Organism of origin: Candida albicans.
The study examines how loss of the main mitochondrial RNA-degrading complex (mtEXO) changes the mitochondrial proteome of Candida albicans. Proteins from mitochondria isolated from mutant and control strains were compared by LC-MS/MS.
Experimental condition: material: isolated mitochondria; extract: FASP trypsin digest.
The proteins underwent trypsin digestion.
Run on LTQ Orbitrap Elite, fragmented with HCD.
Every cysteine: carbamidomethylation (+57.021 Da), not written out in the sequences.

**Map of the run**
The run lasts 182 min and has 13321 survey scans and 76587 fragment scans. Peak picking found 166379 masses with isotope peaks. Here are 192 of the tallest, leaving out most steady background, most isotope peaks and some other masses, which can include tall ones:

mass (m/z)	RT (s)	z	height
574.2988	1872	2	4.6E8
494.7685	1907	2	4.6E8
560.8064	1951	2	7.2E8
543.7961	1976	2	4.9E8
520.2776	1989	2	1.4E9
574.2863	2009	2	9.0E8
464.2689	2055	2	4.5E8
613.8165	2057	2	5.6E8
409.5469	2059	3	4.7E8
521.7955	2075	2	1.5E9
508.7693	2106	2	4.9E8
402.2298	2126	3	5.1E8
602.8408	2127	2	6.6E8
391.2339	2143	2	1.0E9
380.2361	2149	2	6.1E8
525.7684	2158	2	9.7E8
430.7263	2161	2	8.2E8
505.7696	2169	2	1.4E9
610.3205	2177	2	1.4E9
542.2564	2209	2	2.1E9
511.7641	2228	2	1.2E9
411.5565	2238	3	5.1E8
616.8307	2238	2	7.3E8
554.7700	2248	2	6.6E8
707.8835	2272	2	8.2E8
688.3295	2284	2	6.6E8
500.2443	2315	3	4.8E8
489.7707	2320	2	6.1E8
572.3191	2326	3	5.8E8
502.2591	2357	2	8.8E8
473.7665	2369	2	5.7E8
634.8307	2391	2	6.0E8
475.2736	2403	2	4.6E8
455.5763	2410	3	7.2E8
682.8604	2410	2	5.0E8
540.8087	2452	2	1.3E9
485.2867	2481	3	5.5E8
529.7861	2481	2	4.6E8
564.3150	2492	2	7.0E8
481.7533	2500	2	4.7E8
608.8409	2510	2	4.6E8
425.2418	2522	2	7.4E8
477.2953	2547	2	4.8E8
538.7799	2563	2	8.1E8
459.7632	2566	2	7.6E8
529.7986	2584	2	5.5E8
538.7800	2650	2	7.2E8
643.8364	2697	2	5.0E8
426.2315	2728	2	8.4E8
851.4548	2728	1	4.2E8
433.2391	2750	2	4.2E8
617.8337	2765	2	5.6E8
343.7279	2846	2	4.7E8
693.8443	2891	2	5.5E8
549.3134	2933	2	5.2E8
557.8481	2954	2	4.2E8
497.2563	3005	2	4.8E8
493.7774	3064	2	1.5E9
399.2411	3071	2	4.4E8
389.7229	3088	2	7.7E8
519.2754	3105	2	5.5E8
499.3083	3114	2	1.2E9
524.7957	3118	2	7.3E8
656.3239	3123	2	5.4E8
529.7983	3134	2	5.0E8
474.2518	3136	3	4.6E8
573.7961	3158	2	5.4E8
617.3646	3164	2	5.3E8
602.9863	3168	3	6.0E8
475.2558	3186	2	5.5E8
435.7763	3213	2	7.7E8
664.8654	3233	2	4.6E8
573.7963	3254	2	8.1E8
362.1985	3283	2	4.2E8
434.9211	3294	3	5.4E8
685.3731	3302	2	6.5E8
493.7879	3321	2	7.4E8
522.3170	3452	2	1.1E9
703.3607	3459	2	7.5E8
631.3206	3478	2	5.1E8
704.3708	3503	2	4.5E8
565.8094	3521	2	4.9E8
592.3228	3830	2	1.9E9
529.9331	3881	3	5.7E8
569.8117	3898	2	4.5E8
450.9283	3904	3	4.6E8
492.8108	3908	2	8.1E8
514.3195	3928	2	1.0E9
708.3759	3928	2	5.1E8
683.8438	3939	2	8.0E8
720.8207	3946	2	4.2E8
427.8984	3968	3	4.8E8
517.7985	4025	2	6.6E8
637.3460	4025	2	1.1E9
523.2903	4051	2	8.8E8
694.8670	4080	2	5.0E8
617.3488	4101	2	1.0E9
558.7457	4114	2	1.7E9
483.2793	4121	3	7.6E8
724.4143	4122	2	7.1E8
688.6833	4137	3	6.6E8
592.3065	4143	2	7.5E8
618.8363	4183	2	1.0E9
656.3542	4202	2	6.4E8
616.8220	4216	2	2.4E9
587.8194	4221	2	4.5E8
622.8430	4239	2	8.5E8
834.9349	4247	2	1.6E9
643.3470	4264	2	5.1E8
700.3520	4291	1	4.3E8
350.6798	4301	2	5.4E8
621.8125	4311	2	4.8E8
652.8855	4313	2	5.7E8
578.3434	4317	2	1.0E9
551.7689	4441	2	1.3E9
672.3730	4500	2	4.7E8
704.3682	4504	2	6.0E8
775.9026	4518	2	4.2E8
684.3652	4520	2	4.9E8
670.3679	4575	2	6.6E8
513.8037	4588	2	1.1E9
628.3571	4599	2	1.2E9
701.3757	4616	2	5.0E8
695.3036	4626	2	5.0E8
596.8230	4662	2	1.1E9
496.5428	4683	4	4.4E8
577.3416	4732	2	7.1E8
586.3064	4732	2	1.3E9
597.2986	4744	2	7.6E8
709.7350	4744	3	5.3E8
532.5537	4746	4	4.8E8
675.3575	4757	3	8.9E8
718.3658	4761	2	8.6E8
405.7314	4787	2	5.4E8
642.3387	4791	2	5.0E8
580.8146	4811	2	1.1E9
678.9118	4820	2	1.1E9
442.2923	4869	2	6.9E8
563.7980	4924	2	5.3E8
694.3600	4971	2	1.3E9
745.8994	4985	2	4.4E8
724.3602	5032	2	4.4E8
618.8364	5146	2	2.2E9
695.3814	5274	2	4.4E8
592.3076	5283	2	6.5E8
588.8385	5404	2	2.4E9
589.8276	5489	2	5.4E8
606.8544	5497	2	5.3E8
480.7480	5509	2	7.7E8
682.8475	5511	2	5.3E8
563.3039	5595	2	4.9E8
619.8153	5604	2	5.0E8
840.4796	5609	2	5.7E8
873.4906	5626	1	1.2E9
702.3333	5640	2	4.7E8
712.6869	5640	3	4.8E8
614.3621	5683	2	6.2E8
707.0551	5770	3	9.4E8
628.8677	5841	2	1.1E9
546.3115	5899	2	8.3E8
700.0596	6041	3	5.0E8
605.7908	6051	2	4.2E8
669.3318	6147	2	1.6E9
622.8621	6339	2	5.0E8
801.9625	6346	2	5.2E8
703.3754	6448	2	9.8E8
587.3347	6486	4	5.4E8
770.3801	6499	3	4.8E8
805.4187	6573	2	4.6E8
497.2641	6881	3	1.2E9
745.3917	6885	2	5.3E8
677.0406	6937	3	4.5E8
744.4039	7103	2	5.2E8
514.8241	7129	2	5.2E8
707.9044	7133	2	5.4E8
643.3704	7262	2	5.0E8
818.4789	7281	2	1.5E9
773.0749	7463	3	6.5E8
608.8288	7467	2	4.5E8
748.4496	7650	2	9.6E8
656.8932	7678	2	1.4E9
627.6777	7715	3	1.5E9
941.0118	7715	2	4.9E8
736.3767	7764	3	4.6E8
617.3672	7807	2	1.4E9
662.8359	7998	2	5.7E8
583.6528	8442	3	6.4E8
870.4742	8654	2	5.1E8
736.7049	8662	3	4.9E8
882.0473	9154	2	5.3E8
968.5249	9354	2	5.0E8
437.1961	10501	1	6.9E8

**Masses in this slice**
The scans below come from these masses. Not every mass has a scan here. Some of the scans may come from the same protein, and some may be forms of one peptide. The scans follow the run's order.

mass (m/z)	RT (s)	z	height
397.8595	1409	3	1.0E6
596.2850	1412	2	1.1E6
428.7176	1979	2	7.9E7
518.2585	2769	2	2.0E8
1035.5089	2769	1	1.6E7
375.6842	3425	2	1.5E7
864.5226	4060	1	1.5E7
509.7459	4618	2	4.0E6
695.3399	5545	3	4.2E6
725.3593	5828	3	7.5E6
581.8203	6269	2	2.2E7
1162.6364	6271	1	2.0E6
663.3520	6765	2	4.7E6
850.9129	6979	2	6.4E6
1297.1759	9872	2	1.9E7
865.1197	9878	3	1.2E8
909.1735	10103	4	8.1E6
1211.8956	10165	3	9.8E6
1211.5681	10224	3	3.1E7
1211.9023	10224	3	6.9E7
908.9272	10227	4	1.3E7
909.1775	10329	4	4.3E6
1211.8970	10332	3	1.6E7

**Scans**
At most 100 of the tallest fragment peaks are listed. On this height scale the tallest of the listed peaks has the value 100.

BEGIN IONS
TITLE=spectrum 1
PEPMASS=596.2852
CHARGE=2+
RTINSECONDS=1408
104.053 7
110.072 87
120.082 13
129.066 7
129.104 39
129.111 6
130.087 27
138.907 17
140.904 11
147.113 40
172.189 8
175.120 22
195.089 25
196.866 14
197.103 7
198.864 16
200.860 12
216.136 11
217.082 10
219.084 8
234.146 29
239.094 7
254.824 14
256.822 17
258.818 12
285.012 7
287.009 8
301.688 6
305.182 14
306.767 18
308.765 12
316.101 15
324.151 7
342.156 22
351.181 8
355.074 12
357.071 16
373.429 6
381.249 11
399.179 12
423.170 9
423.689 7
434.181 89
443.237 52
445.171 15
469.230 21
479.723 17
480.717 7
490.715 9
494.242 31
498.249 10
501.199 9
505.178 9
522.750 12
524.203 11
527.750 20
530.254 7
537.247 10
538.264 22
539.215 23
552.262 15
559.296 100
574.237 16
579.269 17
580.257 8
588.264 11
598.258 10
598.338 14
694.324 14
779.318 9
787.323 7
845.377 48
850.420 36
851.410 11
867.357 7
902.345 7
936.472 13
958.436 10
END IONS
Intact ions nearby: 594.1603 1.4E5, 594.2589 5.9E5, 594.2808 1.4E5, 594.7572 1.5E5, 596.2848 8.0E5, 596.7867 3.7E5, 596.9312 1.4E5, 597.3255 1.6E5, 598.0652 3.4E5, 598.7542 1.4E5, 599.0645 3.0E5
Likeliest peptide: FGHGVCGTAASK
Confidence: 99%
From: L-methionine (R)-S-oxide reductase (CAALFM_C602800WA, A0A1D8PPZ9)
Peak assignments:
110.072 immonium H
120.082 immonium F
129.104 y1-H2O
130.087 y1-NH3
147.113 y1
216.136 y2-H2O
234.146 y2
305.182 y3
324.151 b3-H2O
342.156 b3
351.181 internal-GHGV
399.179 b4
479.723 b10^2
494.242 y10^2
498.249 b5
522.750 y11^2
694.324 y7
850.420 y9
958.436 b10

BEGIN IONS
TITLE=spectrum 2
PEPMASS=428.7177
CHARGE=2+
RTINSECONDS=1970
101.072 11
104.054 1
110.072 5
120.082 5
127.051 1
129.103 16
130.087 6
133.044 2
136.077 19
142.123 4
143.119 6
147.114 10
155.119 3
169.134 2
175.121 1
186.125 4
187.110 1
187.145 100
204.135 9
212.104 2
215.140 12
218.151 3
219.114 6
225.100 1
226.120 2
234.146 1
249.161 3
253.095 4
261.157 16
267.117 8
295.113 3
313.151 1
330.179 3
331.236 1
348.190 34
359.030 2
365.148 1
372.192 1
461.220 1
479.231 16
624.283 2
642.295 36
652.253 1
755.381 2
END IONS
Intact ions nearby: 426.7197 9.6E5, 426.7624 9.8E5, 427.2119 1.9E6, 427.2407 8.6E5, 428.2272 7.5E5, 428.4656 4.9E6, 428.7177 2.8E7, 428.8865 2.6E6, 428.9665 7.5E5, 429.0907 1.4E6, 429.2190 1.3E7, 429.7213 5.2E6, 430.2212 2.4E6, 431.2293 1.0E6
Likeliest peptide: TLYMSGGK
Confidence: 99%
From: Pyruvate dehydrogenase E1 component subunit beta (PDB1, Q5A5V6)
Peak assignments:
104.054 immonium M
129.103 y1-H2O
130.087 y1-NH3
136.077 immonium Y
147.114 y1
186.125 y2-H2O
187.110 y2-NH3
187.145 a2
204.135 y2
215.140 b2
261.157 y3
267.117 internal-YM-CO
295.113 internal-YM
330.179 y4-H2O
348.190 y4
461.220 y5-H2O
479.231 y5
624.283 y6-H2O
642.295 y6
755.381 y7

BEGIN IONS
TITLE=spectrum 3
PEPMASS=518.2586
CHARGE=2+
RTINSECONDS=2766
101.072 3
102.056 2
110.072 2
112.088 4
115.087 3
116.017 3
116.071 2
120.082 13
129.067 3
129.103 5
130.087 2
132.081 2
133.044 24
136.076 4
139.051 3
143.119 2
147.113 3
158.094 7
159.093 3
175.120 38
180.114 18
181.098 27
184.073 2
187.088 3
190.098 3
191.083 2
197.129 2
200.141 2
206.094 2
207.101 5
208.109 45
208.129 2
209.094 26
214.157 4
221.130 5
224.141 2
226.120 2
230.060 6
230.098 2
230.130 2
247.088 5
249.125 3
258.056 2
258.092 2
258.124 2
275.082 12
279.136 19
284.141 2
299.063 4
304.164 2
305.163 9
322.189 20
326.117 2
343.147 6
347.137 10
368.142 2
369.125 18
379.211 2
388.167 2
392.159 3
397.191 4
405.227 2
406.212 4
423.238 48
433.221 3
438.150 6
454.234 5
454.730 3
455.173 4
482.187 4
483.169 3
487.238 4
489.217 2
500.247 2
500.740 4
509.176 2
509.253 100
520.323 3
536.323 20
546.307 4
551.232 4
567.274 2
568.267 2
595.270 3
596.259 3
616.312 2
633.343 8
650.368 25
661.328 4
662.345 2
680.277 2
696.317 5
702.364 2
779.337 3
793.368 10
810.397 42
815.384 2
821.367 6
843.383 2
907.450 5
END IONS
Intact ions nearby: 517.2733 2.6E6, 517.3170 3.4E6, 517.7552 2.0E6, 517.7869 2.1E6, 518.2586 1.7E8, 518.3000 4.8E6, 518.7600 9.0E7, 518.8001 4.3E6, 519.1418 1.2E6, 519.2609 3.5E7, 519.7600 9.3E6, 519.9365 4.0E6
Likeliest peptide: QPCNITFR
Confidence: 99%
From: Pyruvate dehydrogenase E1 component subunit beta (PDB1, Q5A5V6)
Peak assignments:
101.072 a1
112.088 immonium R-NH3
120.082 immonium F
133.044 immonium C(cam)
158.094 y1-NH3
175.120 y1
208.109 b2-H2O
209.094 b2-NH3
221.130 internal-TF-CO
226.120 b2
230.098 internal-PC-CO
247.088 internal-CN-CO
249.125 internal-TF
258.092 internal-PC
275.082 internal-CN
305.163 y2-NH3
322.189 y2
368.142 b3-H2O
369.125 b3-NH3
388.167 internal-CNI
397.191 y6-NH3^2
405.227 y3-H2O
406.212 y3-NH3
423.238 y3
482.187 b4-H2O
483.169 b4-NH3
489.217 internal-CNIT
509.253 precursor-H2O^2
536.323 y4
595.270 b5-H2O
596.259 b5-NH3
633.343 y5-NH3
650.368 y5
696.317 b6-H2O
793.368 y6-NH3
810.397 y6
843.383 b7-H2O
907.450 y7

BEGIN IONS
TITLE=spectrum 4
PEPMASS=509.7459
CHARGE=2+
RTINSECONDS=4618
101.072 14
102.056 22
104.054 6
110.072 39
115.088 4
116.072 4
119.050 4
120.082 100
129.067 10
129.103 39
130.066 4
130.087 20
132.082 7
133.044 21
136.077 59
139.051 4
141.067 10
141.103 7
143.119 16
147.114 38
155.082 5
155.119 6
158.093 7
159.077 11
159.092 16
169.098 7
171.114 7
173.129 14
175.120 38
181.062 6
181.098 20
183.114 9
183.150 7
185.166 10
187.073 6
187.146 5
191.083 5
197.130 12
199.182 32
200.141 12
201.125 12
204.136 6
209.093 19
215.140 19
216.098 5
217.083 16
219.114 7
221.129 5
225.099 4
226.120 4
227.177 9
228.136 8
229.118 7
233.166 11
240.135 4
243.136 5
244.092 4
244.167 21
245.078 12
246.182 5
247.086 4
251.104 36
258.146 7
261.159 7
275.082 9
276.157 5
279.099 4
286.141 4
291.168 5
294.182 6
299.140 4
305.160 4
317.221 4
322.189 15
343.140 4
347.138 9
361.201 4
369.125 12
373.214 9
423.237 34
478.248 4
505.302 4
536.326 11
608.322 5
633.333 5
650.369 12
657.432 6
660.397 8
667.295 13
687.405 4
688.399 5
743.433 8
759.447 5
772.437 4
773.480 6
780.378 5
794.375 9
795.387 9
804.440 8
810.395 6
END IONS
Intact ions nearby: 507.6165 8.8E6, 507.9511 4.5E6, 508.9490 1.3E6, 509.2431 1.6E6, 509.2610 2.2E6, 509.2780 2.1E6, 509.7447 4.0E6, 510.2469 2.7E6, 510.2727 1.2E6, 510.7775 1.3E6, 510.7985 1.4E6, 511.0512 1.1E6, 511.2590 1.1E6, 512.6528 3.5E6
Compared with scan 3, the neutral mass is about 17.03 Da lighter. Shared peaks include that scan's y1, y2, y3, y4, y5 and y6. Shifted by that mass: that scan's b2 to 209.093.
Likeliest peptide: [-17.0265]-QPCNITFR
Confidence: 99%
From: Pyruvate dehydrogenase E1 component subunit beta (PDB1, Q5A5V6)
Peak assignments:
101.072 immonium Q
120.082 immonium F
133.044 immonium C(cam)
158.093 y1-NH3
175.120 y1
181.098 a2
191.083 b2-H2O
209.093 b2
305.160 y2-NH3
322.189 y2
369.125 b3
423.237 y3
536.326 y4
633.333 y5-NH3
650.369 y5
810.395 y6

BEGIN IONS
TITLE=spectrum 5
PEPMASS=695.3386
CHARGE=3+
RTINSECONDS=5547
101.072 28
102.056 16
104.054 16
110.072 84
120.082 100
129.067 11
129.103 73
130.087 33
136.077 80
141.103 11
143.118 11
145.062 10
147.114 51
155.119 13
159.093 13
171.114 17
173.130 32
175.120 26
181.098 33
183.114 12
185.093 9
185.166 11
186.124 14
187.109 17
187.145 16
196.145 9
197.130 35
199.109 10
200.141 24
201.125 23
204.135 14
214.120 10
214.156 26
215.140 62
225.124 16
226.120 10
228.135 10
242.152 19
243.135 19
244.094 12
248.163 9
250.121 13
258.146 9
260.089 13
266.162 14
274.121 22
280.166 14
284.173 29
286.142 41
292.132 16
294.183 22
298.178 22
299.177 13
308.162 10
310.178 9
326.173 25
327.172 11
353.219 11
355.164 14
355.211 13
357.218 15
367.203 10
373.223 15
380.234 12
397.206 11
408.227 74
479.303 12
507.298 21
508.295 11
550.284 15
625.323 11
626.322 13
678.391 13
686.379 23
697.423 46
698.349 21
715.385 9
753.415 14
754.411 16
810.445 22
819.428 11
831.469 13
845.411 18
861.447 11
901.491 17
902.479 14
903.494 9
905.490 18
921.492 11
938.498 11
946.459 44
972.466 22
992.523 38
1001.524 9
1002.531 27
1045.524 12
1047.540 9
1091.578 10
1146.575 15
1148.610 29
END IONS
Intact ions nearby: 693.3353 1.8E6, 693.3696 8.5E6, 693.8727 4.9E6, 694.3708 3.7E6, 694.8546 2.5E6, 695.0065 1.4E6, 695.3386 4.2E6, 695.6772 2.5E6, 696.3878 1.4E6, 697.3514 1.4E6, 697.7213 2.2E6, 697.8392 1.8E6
Likeliest peptide: SGDFSKEETLQHVLDSYK isolated at M+1
Confidence: 45%
Runners-up: SGDFSKEETLQ[+0.9840]HVLDSYK [5%]
From: L-methionine (R)-S-oxide reductase (CAALFM_C602800WA, A0A1D8PPZ9), if the peptide is right
Peak assignments (top candidate):
101.072 immonium Q
102.056 immonium E
110.072 immonium H
120.082 immonium F
129.103 y1-H2O
130.087 y1-NH3
136.077 immonium Y
145.062 b2
147.114 y1
199.109 y3^2
260.089 b3
310.178 y2
625.323 y5
626.322 y5 iso1
861.447 y7

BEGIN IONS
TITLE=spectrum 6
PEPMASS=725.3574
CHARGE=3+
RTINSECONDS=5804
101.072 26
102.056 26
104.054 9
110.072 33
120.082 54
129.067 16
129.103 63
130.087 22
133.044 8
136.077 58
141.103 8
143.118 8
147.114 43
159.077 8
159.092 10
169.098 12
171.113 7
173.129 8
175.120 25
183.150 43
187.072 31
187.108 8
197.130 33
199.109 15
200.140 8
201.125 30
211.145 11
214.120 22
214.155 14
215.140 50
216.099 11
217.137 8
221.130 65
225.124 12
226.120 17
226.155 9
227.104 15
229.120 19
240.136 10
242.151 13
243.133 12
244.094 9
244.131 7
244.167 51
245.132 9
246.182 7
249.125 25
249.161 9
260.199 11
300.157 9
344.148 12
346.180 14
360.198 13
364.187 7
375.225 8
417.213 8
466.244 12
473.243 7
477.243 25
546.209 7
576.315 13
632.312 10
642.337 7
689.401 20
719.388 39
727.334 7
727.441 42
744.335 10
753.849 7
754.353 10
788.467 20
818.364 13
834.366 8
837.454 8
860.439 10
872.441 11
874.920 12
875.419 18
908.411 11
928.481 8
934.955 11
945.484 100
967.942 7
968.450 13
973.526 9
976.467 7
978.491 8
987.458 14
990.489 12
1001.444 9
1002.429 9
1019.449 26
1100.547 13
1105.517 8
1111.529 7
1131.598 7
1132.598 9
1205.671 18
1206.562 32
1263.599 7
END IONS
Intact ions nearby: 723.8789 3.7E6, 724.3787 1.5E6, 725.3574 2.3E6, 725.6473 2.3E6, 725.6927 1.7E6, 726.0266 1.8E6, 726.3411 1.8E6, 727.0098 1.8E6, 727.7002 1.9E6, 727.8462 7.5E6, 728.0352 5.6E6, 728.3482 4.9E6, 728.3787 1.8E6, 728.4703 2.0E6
Likeliest peptide: unidentified

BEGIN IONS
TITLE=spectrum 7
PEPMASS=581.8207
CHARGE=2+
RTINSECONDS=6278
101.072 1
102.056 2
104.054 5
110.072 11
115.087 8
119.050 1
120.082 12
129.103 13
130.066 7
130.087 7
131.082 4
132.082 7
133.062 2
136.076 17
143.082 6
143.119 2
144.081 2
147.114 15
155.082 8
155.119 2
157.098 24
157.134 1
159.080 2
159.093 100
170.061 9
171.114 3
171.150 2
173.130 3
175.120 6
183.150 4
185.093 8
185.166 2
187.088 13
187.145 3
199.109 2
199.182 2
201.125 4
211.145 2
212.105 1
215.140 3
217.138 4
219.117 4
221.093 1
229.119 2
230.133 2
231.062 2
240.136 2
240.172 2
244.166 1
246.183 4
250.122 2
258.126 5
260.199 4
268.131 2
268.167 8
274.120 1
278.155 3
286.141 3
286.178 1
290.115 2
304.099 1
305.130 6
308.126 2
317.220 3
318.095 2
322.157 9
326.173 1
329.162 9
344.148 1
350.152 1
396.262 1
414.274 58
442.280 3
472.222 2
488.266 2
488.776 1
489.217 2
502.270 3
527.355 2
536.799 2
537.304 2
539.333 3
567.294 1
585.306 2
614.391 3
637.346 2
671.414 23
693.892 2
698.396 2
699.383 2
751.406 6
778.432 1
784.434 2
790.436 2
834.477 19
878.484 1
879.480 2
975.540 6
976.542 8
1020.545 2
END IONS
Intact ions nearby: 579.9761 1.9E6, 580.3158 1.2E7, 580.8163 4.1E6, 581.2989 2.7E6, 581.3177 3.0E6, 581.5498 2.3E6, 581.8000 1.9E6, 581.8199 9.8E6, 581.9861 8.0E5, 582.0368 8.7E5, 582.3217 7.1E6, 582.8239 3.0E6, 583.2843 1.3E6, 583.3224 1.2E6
Likeliest peptide: AAWYGSIPGLK
Confidence: 99%
From: Pyruvate dehydrogenase E1 component subunit beta (PDB1, Q5A5V6)
Peak assignments:
115.087 a2
129.103 y1-H2O
130.087 y1-NH3
136.076 immonium Y
143.082 b2
143.119 internal-GL-CO
147.114 y1
155.082 internal-PG
159.093 immonium W
171.114 internal-GL
173.130 internal-SI-CO
183.150 internal-IP-CO
201.125 internal-SI
211.145 internal-IP
221.093 internal-YG
230.133 internal-AW-CO
258.126 internal-AW
260.199 y2
268.167 internal-IPG
290.115 internal-YGS-H2O
308.126 internal-YGS
317.220 y3
322.157 internal-WY-CO
329.162 b3
350.152 internal-WY
396.262 y4-H2O
414.274 y4
502.270 y9-NH3^2
527.355 y5
614.391 y6
671.414 y7
834.477 y8

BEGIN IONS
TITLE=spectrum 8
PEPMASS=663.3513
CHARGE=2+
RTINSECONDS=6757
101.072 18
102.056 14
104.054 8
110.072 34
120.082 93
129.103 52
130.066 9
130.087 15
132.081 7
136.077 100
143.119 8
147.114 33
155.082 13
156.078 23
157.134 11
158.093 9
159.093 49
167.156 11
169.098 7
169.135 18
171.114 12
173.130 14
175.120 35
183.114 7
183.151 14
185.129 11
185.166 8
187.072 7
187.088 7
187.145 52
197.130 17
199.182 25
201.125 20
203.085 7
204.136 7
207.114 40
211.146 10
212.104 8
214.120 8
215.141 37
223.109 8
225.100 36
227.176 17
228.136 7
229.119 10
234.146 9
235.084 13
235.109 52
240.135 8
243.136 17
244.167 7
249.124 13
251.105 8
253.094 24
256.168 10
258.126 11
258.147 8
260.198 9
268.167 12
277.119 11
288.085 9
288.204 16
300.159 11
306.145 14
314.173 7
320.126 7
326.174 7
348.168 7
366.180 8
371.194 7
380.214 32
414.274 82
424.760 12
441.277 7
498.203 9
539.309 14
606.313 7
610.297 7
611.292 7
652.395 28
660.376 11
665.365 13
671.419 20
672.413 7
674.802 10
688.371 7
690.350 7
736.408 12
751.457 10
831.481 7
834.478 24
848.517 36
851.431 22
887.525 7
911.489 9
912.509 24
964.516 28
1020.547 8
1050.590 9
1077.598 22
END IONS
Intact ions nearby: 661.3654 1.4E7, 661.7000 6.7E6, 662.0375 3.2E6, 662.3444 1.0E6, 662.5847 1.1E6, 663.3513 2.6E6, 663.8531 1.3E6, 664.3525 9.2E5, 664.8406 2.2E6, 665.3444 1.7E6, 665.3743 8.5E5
Relative to scan 7, this peptide measures about 163.06 Da heavier. Shared peaks include that scan's y1, y2, y4, y7 and y8. Shifted by that mass: that scan's b2 to 306.145 (b3 here).
Likeliest peptide: YAAWYGSIPGLK
Confidence: 99%
From: Pyruvate dehydrogenase E1 component subunit beta (PDB1, Q5A5V6)
Peak assignments:
129.103 y1-H2O
130.087 y1-NH3
136.077 immonium Y
147.114 y1
159.093 immonium W
207.114 a2
235.109 b2
240.135 internal-GSI-H2O
258.147 internal-GSI
260.198 y2
268.167 internal-IPG
306.145 b3
414.274 y4
671.419 y7
834.478 y8

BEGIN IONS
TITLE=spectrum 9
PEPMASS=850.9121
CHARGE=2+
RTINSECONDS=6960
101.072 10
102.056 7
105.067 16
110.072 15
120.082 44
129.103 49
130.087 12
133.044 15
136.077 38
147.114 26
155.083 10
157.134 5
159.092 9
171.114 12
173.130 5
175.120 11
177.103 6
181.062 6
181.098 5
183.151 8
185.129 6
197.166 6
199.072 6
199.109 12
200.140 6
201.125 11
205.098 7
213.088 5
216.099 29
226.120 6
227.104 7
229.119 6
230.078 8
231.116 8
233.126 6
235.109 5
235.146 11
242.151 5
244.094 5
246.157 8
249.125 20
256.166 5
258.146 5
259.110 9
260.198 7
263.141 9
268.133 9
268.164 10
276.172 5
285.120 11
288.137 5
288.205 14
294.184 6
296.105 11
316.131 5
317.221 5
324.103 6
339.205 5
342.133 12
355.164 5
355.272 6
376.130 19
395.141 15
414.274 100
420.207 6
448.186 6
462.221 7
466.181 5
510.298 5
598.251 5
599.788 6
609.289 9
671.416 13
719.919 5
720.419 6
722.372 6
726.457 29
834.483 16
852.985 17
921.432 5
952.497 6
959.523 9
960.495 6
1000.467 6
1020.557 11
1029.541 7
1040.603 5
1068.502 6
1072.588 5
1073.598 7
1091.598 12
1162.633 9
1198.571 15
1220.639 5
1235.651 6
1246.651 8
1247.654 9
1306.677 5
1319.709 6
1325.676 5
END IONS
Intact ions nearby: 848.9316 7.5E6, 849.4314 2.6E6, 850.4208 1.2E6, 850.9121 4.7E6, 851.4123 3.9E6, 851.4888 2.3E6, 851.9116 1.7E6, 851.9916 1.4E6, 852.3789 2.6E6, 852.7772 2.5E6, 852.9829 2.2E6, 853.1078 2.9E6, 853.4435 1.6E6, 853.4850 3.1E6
Relative to scan 8, the neutral mass is about 375.12 Da heavier. Shared peaks include that scan's y1, y2, y4, y7 and y8.
Likeliest peptide: SQCYAAWYGSIPGLK
Confidence: 99%
From: Pyruvate dehydrogenase E1 component subunit beta (PDB1, Q5A5V6)
Peak assignments:
101.072 immonium Q
129.103 y1-H2O
130.087 y1-NH3
133.044 immonium C(cam)
136.077 immonium Y
147.114 y1
159.092 immonium W
199.072 b2-NH3
216.099 b2
258.146 internal-GSI
260.198 y2
317.221 y3
376.130 b3
395.141 internal-CYA
414.274 y4
466.181 internal-CYAA
671.416 y7
834.483 y8
1020.557 y9
1091.598 y10
1162.633 y11

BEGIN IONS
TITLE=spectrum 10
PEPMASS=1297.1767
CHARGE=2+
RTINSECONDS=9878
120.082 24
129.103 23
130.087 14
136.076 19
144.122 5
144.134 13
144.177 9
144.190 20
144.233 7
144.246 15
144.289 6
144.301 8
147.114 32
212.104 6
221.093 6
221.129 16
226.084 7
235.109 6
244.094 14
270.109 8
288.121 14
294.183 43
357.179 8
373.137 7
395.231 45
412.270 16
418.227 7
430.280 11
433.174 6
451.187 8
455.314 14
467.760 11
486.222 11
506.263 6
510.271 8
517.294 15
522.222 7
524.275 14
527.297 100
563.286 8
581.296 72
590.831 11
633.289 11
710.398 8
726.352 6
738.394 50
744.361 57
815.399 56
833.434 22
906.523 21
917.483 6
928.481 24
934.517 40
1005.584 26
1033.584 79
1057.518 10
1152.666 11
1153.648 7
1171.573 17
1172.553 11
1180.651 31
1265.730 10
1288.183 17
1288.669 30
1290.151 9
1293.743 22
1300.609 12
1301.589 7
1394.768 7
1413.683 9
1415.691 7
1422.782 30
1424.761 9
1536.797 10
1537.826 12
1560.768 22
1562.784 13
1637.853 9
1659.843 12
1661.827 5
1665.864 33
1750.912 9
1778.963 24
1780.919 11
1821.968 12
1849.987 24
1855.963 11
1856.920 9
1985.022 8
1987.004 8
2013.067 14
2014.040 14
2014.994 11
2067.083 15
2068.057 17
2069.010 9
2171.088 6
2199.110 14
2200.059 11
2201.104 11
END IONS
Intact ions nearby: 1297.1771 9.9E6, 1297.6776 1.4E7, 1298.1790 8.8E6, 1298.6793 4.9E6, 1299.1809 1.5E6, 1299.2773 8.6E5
Likeliest peptide: AAIRDPNPVVFLENEIAYGETFK
Confidence: 99%
From: Pyruvate dehydrogenase E1 component subunit beta (PDB1, Q5A5V6)
Peak assignments:
120.082 immonium F
129.103 y1-H2O
130.087 y1-NH3
136.076 immonium Y
147.114 y1
212.104 internal-PN
221.093 internal-YG
226.084 internal-EN-H2O
235.109 internal-AY
244.094 internal-EN
270.109 internal-GET-H2O
288.121 internal-GET
294.183 y2
357.179 internal-LEN
373.137 internal-ENE
395.231 y3
412.270 b4
451.187 internal-YGET
486.222 internal-LENE
506.263 y4-H2O
510.271 b5-NH3
524.275 y4
527.297 b5
563.286 y5-H2O
581.296 y5
590.831 b11^2
710.398 a7
726.352 y6-H2O
738.394 b7
744.361 y6
815.399 y7
833.434 b15^2
906.523 a9
917.483 b9-NH3
928.481 y8
934.517 b9
1005.584 a10
1033.584 b10
1057.518 y9
1152.666 a11
1171.573 y10
1180.651 b11
1288.183 precursor-H2O^2
1288.669 precursor-NH3^2
1293.743 b12
1300.609 y11
1413.683 y12
1422.782 b13
1560.768 y13
1659.843 y14
1665.864 b15
1778.963 b16
1849.987 b17
1855.963 y16
2013.067 b18
2067.083 y18
2199.110 b20

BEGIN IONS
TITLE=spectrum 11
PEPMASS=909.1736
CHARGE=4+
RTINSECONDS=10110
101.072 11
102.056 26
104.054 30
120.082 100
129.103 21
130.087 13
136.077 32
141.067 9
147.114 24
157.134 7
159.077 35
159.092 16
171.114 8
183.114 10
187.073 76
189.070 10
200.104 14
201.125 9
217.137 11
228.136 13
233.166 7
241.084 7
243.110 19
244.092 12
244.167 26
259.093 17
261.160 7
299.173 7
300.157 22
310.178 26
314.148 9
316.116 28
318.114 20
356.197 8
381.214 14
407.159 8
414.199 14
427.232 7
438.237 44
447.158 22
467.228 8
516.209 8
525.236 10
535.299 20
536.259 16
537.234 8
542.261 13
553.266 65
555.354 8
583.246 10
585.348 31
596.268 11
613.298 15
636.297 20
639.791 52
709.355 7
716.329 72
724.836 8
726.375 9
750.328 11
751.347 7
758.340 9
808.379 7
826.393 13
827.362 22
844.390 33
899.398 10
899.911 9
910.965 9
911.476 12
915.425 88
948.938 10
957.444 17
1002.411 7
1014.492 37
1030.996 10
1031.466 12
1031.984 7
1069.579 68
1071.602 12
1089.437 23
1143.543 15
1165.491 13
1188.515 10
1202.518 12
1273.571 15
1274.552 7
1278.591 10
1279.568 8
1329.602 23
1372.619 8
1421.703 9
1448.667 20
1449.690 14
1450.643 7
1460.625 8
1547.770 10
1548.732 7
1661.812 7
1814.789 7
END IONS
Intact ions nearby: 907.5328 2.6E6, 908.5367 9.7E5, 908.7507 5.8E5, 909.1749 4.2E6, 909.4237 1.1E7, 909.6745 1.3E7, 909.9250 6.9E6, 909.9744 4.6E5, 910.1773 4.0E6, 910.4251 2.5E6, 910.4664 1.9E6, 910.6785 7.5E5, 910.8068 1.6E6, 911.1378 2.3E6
Likeliest peptide: DALNQALSEELDRDEDVFLMGEEVAQYN[+0.9840]GAYK
Confidence: 99%
From: Pyruvate dehydrogenase E1 component subunit beta (PDB1, Q5A5V6)
Peak assignments:
101.072 immonium Q
102.056 immonium E
104.054 immonium M
120.082 immonium F
129.103 y1-H2O
130.087 y1-NH3
136.077 immonium Y
147.114 y1
159.077 a2
171.114 internal-VA
183.114 internal-LS-H2O
187.073 b2
189.070 internal-MG
200.104 internal-QA
201.125 internal-LS
228.136 internal-LN
233.166 internal-FL-CO
241.084 internal-EE-H2O
243.110 internal-NQ
244.092 internal-N[+0.9840]GA
259.093 internal-EE
261.160 internal-FL
299.173 internal-ALN
300.157 b3
310.178 y2
314.148 internal-NQA
316.116 internal-GEE
318.114 internal-MGE
356.197 internal-LNQ
381.214 y3
407.159 internal-QYN[+0.9840]
414.199 b4
427.232 internal-ALNQ
438.237 y4
447.158 internal-MGEE
516.209 internal-DRDE
525.236 b5-NH3
542.261 b5
553.266 y5
596.268 b6-NH3
613.298 b6
709.355 b7-NH3
716.329 y6
726.375 b7
827.362 y7-NH3
844.390 y7
899.398 b16-NH3^2
915.425 y8
948.938 b17-NH3^2
957.444 b17^2
1014.492 y9
1031.466 y27^3
1143.543 y10
1273.571 y22-NH3^2
1329.602 y12
1460.625 y13

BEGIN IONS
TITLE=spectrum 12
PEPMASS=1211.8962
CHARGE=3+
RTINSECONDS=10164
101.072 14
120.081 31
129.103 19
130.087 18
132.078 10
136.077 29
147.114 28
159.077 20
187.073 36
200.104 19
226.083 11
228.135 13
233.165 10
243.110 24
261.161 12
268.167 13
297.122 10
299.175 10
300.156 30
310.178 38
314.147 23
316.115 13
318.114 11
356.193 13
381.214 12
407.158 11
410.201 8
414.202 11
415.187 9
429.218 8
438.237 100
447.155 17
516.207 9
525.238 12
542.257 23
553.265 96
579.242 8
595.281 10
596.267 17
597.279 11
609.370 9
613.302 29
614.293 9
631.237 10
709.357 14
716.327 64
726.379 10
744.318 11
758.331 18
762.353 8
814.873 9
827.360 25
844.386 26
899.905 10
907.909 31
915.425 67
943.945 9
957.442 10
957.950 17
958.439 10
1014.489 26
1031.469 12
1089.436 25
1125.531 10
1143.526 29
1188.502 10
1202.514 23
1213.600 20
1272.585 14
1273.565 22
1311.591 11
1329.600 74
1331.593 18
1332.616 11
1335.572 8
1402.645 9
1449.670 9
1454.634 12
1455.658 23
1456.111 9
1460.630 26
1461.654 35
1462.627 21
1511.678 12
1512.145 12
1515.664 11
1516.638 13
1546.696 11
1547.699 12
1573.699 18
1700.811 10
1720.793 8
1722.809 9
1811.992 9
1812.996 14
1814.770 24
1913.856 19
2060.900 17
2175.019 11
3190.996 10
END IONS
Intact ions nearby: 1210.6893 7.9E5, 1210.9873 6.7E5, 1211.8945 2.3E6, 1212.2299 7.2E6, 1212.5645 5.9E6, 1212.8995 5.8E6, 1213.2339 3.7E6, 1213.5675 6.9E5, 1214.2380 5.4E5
The same neutral mass as scan 11, in a different charge state. Shared peaks include scan 11's y5, y6, y7, y8, y9, y10, y12 and y13.
Likeliest peptide: DALNQALSEELDRDEDVFLMGEEVAQYN[+0.9840]GAYK
Confidence: 99%
From: Pyruvate dehydrogenase E1 component subunit beta (PDB1, Q5A5V6)
Peak assignments:
101.072 immonium Q
120.081 immonium F
129.103 y1-H2O
130.087 y1-NH3
136.077 immonium Y
147.114 y1
159.077 a2
187.073 b2
200.104 internal-QA
228.135 internal-LN
233.165 internal-FL-CO
243.110 internal-NQ
261.161 internal-FL
299.175 internal-ALN
300.156 b3
310.178 y2
314.147 internal-NQA
316.115 internal-GEE
318.114 internal-MGE
356.193 internal-LNQ
381.214 y3
407.158 internal-QYN[+0.9840]
414.202 b4
438.237 y4
447.155 internal-MGEE
516.207 internal-DRDE
525.238 b5-NH3
542.257 b5
553.265 y5
595.281 b6-H2O
596.267 b6-NH3
613.302 b6
709.357 b7-NH3
716.327 y6
726.379 b7
827.360 y7-NH3
844.386 y7
907.909 b16^2
915.425 y8
957.442 b17^2
957.950 b17^2 iso1
1014.489 y9
1125.531 y10-H2O
1143.526 y10
1272.585 y11
1273.565 y22-NH3^2
1311.591 y12-H2O
1329.600 y12
1454.634 y25^2
1460.630 y13
1546.696 y27^2
1573.699 y14
1720.793 y15
1814.770 b16
1913.856 b17
2060.900 b18

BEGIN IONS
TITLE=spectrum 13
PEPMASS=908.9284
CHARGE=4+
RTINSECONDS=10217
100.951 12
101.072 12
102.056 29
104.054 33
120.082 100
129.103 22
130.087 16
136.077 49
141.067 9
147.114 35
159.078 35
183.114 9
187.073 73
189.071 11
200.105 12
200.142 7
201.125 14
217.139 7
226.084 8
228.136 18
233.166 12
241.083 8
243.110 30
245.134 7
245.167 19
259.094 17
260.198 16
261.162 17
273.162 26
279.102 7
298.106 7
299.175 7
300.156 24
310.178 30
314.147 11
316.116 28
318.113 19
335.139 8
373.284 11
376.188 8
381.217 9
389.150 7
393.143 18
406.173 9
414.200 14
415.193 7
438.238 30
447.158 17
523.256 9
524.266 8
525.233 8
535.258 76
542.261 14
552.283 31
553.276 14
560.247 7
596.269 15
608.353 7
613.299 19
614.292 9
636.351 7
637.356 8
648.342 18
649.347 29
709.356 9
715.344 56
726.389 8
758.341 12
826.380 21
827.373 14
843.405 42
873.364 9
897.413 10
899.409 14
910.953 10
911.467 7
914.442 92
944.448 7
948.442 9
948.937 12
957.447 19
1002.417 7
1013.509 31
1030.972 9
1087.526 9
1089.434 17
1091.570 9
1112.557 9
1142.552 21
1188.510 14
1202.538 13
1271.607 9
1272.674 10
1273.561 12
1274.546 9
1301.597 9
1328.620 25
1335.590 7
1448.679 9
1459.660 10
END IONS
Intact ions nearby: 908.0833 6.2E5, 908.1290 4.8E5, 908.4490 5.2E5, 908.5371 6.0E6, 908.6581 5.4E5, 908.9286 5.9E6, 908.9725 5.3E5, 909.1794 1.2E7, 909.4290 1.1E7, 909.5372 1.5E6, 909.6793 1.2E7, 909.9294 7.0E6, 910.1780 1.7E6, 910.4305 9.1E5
Relative to scan 11, this peptide measures about 0.98 Da lighter. Shared peaks include scan 11's b5, b6, b7, b17^2, y1, y2, y3 and y4. Moved by the same mass: that scan's y5 to 552.283, y6 to 715.344, y7 to 843.405, y8 to 914.442, y9 to 1013.509.
Likeliest peptide: DALNQALSEELDRDEDVFLMGEEVAQYNGAYK
Confidence: 99%
From: Pyruvate dehydrogenase E1 component subunit beta (PDB1, Q5A5V6)
Peak assignments:
101.072 immonium Q
102.056 immonium E
104.054 immonium M
120.082 immonium F
129.103 y1-H2O
130.087 y1-NH3
136.077 immonium Y
147.114 y1
159.078 a2
183.114 internal-LS-H2O
187.073 b2
189.071 internal-MG
200.105 internal-QA
200.142 internal-LN-CO
201.125 internal-LS
217.139 internal-LM-CO
228.136 internal-LN
233.166 internal-FL-CO
241.083 internal-EE-H2O
243.110 internal-NQ
245.134 internal-LM
259.094 internal-EE
261.162 internal-FL
298.106 internal-GEE-H2O
299.175 internal-ALN
300.156 b3
310.178 y2
314.147 internal-NQA
316.116 internal-GEE
318.113 internal-MGE
335.139 internal-YNG
381.217 y3
406.173 internal-QYN
414.200 b4
438.238 y4
447.158 internal-MGEE
525.233 b5-NH3
535.258 y5-NH3
542.261 b5
552.283 y5
596.269 b6-NH3
613.299 b6
709.356 b7-NH3
715.344 y6
726.389 b7
826.380 y7-NH3
843.405 y7
897.413 y8-NH3
899.409 b16-NH3^2
914.442 y8
948.442 b17-H2O^2
948.937 b17-NH3^2
957.447 b17^2
1013.509 y9
1030.972 b18^2
1087.526 b19^2
1142.552 y10
1271.607 y11
1301.597 b23-H2O^2
1328.620 y12
1459.660 y13

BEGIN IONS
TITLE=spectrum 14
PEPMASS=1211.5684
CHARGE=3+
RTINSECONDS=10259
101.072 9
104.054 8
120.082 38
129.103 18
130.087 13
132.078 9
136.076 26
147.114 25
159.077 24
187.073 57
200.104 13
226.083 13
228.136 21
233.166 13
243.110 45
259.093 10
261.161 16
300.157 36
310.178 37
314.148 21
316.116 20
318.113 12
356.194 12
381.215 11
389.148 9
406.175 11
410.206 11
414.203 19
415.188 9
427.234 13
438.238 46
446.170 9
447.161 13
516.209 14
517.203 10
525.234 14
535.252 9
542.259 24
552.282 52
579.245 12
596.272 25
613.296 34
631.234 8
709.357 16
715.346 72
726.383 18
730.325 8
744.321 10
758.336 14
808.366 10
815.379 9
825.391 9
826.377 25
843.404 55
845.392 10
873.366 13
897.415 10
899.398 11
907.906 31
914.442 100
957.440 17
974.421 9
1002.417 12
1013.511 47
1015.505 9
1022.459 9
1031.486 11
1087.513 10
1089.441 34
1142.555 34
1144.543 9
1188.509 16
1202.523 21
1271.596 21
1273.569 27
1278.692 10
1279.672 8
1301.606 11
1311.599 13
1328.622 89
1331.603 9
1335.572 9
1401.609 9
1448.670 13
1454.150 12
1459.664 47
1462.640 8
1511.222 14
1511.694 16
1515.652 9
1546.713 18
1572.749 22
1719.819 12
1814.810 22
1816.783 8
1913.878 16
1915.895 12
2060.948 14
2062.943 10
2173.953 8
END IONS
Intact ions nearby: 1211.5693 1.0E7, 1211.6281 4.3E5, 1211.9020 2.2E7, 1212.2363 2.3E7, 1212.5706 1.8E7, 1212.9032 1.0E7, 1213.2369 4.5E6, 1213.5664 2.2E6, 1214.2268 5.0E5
The same neutral mass as scan 13, in a different charge state. The peaks in common include that scan's y6, y7, y8, y9, y10, y11, y12 and y13.
Likeliest peptide: DALNQALSEELDRDEDVFLMGEEVAQYNGAYK
Confidence: 99%
From: Pyruvate dehydrogenase E1 component subunit beta (PDB1, Q5A5V6)
Peak assignments:
101.072 immonium Q
104.054 immonium M
120.082 immonium F
129.103 y1-H2O
130.087 y1-NH3
136.076 immonium Y
147.114 y1
159.077 a2
187.073 b2
200.104 internal-QA
228.136 internal-LN
233.166 internal-FL-CO
243.110 internal-NQ
259.093 internal-EE
261.161 internal-FL
300.157 b3
310.178 y2
314.148 internal-NQA
316.116 internal-GEE
318.113 internal-MGE
356.194 internal-LNQ
381.215 y3
406.175 internal-QYN
414.203 b4
415.188 internal-GEEV
427.234 internal-ALNQ
438.238 y4
516.209 internal-DRDE
525.234 b5-NH3
535.252 y5-NH3
542.259 b5
552.282 y5
596.272 b6-NH3
613.296 b6
709.357 b7-NH3
715.346 y6
726.383 b7
730.325 y13^2
826.377 y7-NH3
843.404 y7
897.415 y8-NH3
899.398 b16-NH3^2
907.906 b16^2
914.442 y8
957.440 b17^2
1013.511 y9
1022.459 b18-NH3^2
1087.513 b19^2
1142.555 y10
1144.543 b20-NH3^2
1271.596 y11
1301.606 b23-H2O^2
1311.599 y12-NH3
1328.622 y12
1454.150 y25^2
1459.664 y13
1572.749 y14
1719.819 y15
1814.810 b16
1913.878 b17
1915.895 y17-H2O
2060.948 b18
2062.943 y18

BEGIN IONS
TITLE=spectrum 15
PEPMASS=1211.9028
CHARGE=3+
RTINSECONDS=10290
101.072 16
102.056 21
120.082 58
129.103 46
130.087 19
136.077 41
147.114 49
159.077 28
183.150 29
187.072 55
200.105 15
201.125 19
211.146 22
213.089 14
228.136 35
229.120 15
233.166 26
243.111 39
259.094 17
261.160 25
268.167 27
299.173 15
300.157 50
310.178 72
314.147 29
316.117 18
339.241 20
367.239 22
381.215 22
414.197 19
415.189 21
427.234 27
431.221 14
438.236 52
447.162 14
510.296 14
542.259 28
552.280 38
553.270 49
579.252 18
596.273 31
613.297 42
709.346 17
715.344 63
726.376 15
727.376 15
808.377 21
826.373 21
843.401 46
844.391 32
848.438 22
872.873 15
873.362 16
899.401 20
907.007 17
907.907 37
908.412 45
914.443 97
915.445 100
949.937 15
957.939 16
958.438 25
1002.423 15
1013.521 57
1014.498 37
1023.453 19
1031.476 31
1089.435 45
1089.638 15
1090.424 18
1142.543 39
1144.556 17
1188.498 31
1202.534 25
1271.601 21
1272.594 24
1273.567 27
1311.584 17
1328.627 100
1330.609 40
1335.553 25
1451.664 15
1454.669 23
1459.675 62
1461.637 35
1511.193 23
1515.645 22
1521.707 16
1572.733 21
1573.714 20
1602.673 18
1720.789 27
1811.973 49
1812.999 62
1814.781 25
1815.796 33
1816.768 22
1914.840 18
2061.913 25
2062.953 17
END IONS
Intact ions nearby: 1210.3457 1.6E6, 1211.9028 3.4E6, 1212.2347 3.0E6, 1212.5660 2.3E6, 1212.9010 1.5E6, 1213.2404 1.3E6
Likeliest peptide: DALNQALSEELDR[+0.9840]DEDVFLMGEEVAQYNGAYK
Confidence: 30%
From: Pyruvate dehydrogenase E1 component subunit beta (PDB1, Q5A5V6), if the peptide is right
Peak assignments:
101.072 immonium Q
102.056 immonium E
120.082 immonium F
129.103 y1-H2O
130.087 y1-NH3
136.077 immonium Y
147.114 y1
159.077 a2
187.072 b2
200.105 internal-QA
201.125 internal-LS
228.136 internal-LN
229.120 internal-LD
233.166 internal-FL-CO
243.111 internal-NQ
259.094 internal-EE
261.160 internal-FL
299.173 internal-ALN
300.157 b3
310.178 y2
314.147 internal-NQA
316.117 internal-GEE
381.215 y3
414.197 b4
427.234 internal-ALNQ
438.236 y4
542.259 b5
552.280 y5
596.273 b6-NH3
613.297 b6
709.346 b7-NH3
715.344 y6
726.376 b7
826.373 y7-NH3
843.401 y7
899.401 b16-H2O^2
908.412 b16^2
914.443 y8
915.445 y8 iso1
957.939 b17^2
958.438 y17-H2O^2
1013.521 y9
1023.453 y18-NH3^2
1031.476 b18^2
1142.543 y10
1271.601 y11
1272.594 y11 iso1
1273.567 y22-NH3^2
1311.584 y12-NH3
1328.627 y12
1451.664 b26-NH3^2
1454.669 y25^2
1459.675 y13
1511.193 y26^2
1572.733 y14
1815.796 b16
1914.840 b17
2061.913 b18
2062.953 y18

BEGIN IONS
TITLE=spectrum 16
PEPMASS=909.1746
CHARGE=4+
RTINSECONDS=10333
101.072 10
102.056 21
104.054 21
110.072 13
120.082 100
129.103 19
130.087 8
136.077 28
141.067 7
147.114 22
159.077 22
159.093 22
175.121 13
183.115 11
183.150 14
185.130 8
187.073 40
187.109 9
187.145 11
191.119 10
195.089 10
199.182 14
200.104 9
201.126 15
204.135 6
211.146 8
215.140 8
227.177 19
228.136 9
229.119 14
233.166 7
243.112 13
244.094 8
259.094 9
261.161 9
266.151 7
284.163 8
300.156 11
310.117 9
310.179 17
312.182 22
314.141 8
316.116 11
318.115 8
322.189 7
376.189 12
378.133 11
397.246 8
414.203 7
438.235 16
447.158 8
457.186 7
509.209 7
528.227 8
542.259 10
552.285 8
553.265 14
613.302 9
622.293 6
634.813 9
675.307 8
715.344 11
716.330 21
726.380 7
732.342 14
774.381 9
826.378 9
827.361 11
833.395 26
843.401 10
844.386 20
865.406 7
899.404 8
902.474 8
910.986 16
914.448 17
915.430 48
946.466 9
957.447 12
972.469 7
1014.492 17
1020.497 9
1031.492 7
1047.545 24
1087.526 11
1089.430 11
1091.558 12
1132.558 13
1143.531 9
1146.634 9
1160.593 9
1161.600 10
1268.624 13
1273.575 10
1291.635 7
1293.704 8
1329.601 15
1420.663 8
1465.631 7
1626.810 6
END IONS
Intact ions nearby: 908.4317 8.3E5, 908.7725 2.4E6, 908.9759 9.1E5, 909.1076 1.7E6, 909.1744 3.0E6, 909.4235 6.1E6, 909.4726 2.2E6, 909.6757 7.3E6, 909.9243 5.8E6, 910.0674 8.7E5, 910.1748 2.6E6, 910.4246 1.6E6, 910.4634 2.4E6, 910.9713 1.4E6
The same neutral mass as scan 12, in a different charge state, but 3 min later. Recurring here: scan 12's y4, y5, y6, y7, y8, y9, y10 and y12.
Likeliest peptide: DALNQALSEELDRDEDVFLMGEEVAQYN[+0.9840]GAYK
Confidence: 98%
From: Pyruvate dehydrogenase E1 component subunit beta (PDB1, Q5A5V6)
Peak assignments:
101.072 immonium Q
102.056 immonium E
104.054 immonium M
120.082 immonium F
129.103 y1-H2O
130.087 y1-NH3
136.077 immonium Y
147.114 y1
159.077 a2
187.073 b2
244.094 internal-N[+0.9840]GA
300.156 b3
310.179 y2
316.116 internal-GEE
318.115 internal-MGE
414.203 b4
438.235 y4
447.158 internal-MGEE
542.259 b5
553.265 y5
613.302 b6
716.330 y6
726.380 b7
827.361 y7-NH3
844.386 y7
899.404 b16-NH3^2
915.430 y8
957.447 b17^2
1014.492 y9
1031.492 y27^3
1087.526 b19^2
1143.531 y10
1273.575 y22-NH3^2
1329.601 y12

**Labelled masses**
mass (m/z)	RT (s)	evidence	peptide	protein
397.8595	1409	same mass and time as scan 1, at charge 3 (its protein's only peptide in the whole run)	FGHGVCGTAASK	L-methionine (R)-S-oxide reductase (A0A1D8PPZ9) (rests on one peptide)
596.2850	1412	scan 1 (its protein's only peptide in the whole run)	FGHGVCGTAASK	L-methionine (R)-S-oxide reductase (A0A1D8PPZ9) (rests on one peptide)
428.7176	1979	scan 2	TLYMSGGK	PDB1
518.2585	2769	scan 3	QPCNITFR	PDB1
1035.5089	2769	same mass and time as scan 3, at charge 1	QPCNITFR	PDB1
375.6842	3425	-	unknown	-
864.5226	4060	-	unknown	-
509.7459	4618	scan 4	[-17.0265]-QPCNITFR	PDB1
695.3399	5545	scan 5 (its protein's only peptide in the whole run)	SGDFSKEETLQHVLDSYK isolated at M+1 (only a guess)	L-methionine (R)-S-oxide reductase (A0A1D8PPZ9), if the peptide is right (rests on one peptide)
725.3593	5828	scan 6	unknown	-
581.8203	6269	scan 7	AAWYGSIPGLK	PDB1
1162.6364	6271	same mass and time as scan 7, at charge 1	AAWYGSIPGLK	PDB1
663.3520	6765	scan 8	YAAWYGSIPGLK	PDB1
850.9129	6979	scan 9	SQCYAAWYGSIPGLK	PDB1
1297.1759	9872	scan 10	AAIRDPNPVVFLENEIAYGETFK	PDB1
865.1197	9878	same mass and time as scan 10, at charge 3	AAIRDPNPVVFLENEIAYGETFK	PDB1
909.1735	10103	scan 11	DALNQALSEELDRDEDVFLMGEEVAQYN[+0.9840]GAYK	PDB1
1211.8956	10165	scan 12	DALNQALSEELDRDEDVFLMGEEVAQYN[+0.9840]GAYK	PDB1
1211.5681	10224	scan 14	DALNQALSEELDRDEDVFLMGEEVAQYNGAYK	PDB1
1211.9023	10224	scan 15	DALNQALSEELDR[+0.9840]DEDVFLMGEEVAQYNGAYK (only a guess)	PDB1, if the peptide is right
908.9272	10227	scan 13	DALNQALSEELDRDEDVFLMGEEVAQYNGAYK	PDB1
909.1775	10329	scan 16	DALNQALSEELDRDEDVFLMGEEVAQYN[+0.9840]GAYK	PDB1
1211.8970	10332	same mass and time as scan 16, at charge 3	DALNQALSEELDRDEDVFLMGEEVAQYN[+0.9840]GAYK	PDB1

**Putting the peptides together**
- Scans 2, 3, 4, 7, 8, 9, 10, 11, 12, 13, 14 and 16: 7 peptides of Pyruvate dehydrogenase E1 component subunit beta (PDB1, Q5A5V6). These scans cover residues 56-87, 149-164, 178-192 and 208-230 of its 379 residues. Scan 15 may belong here too.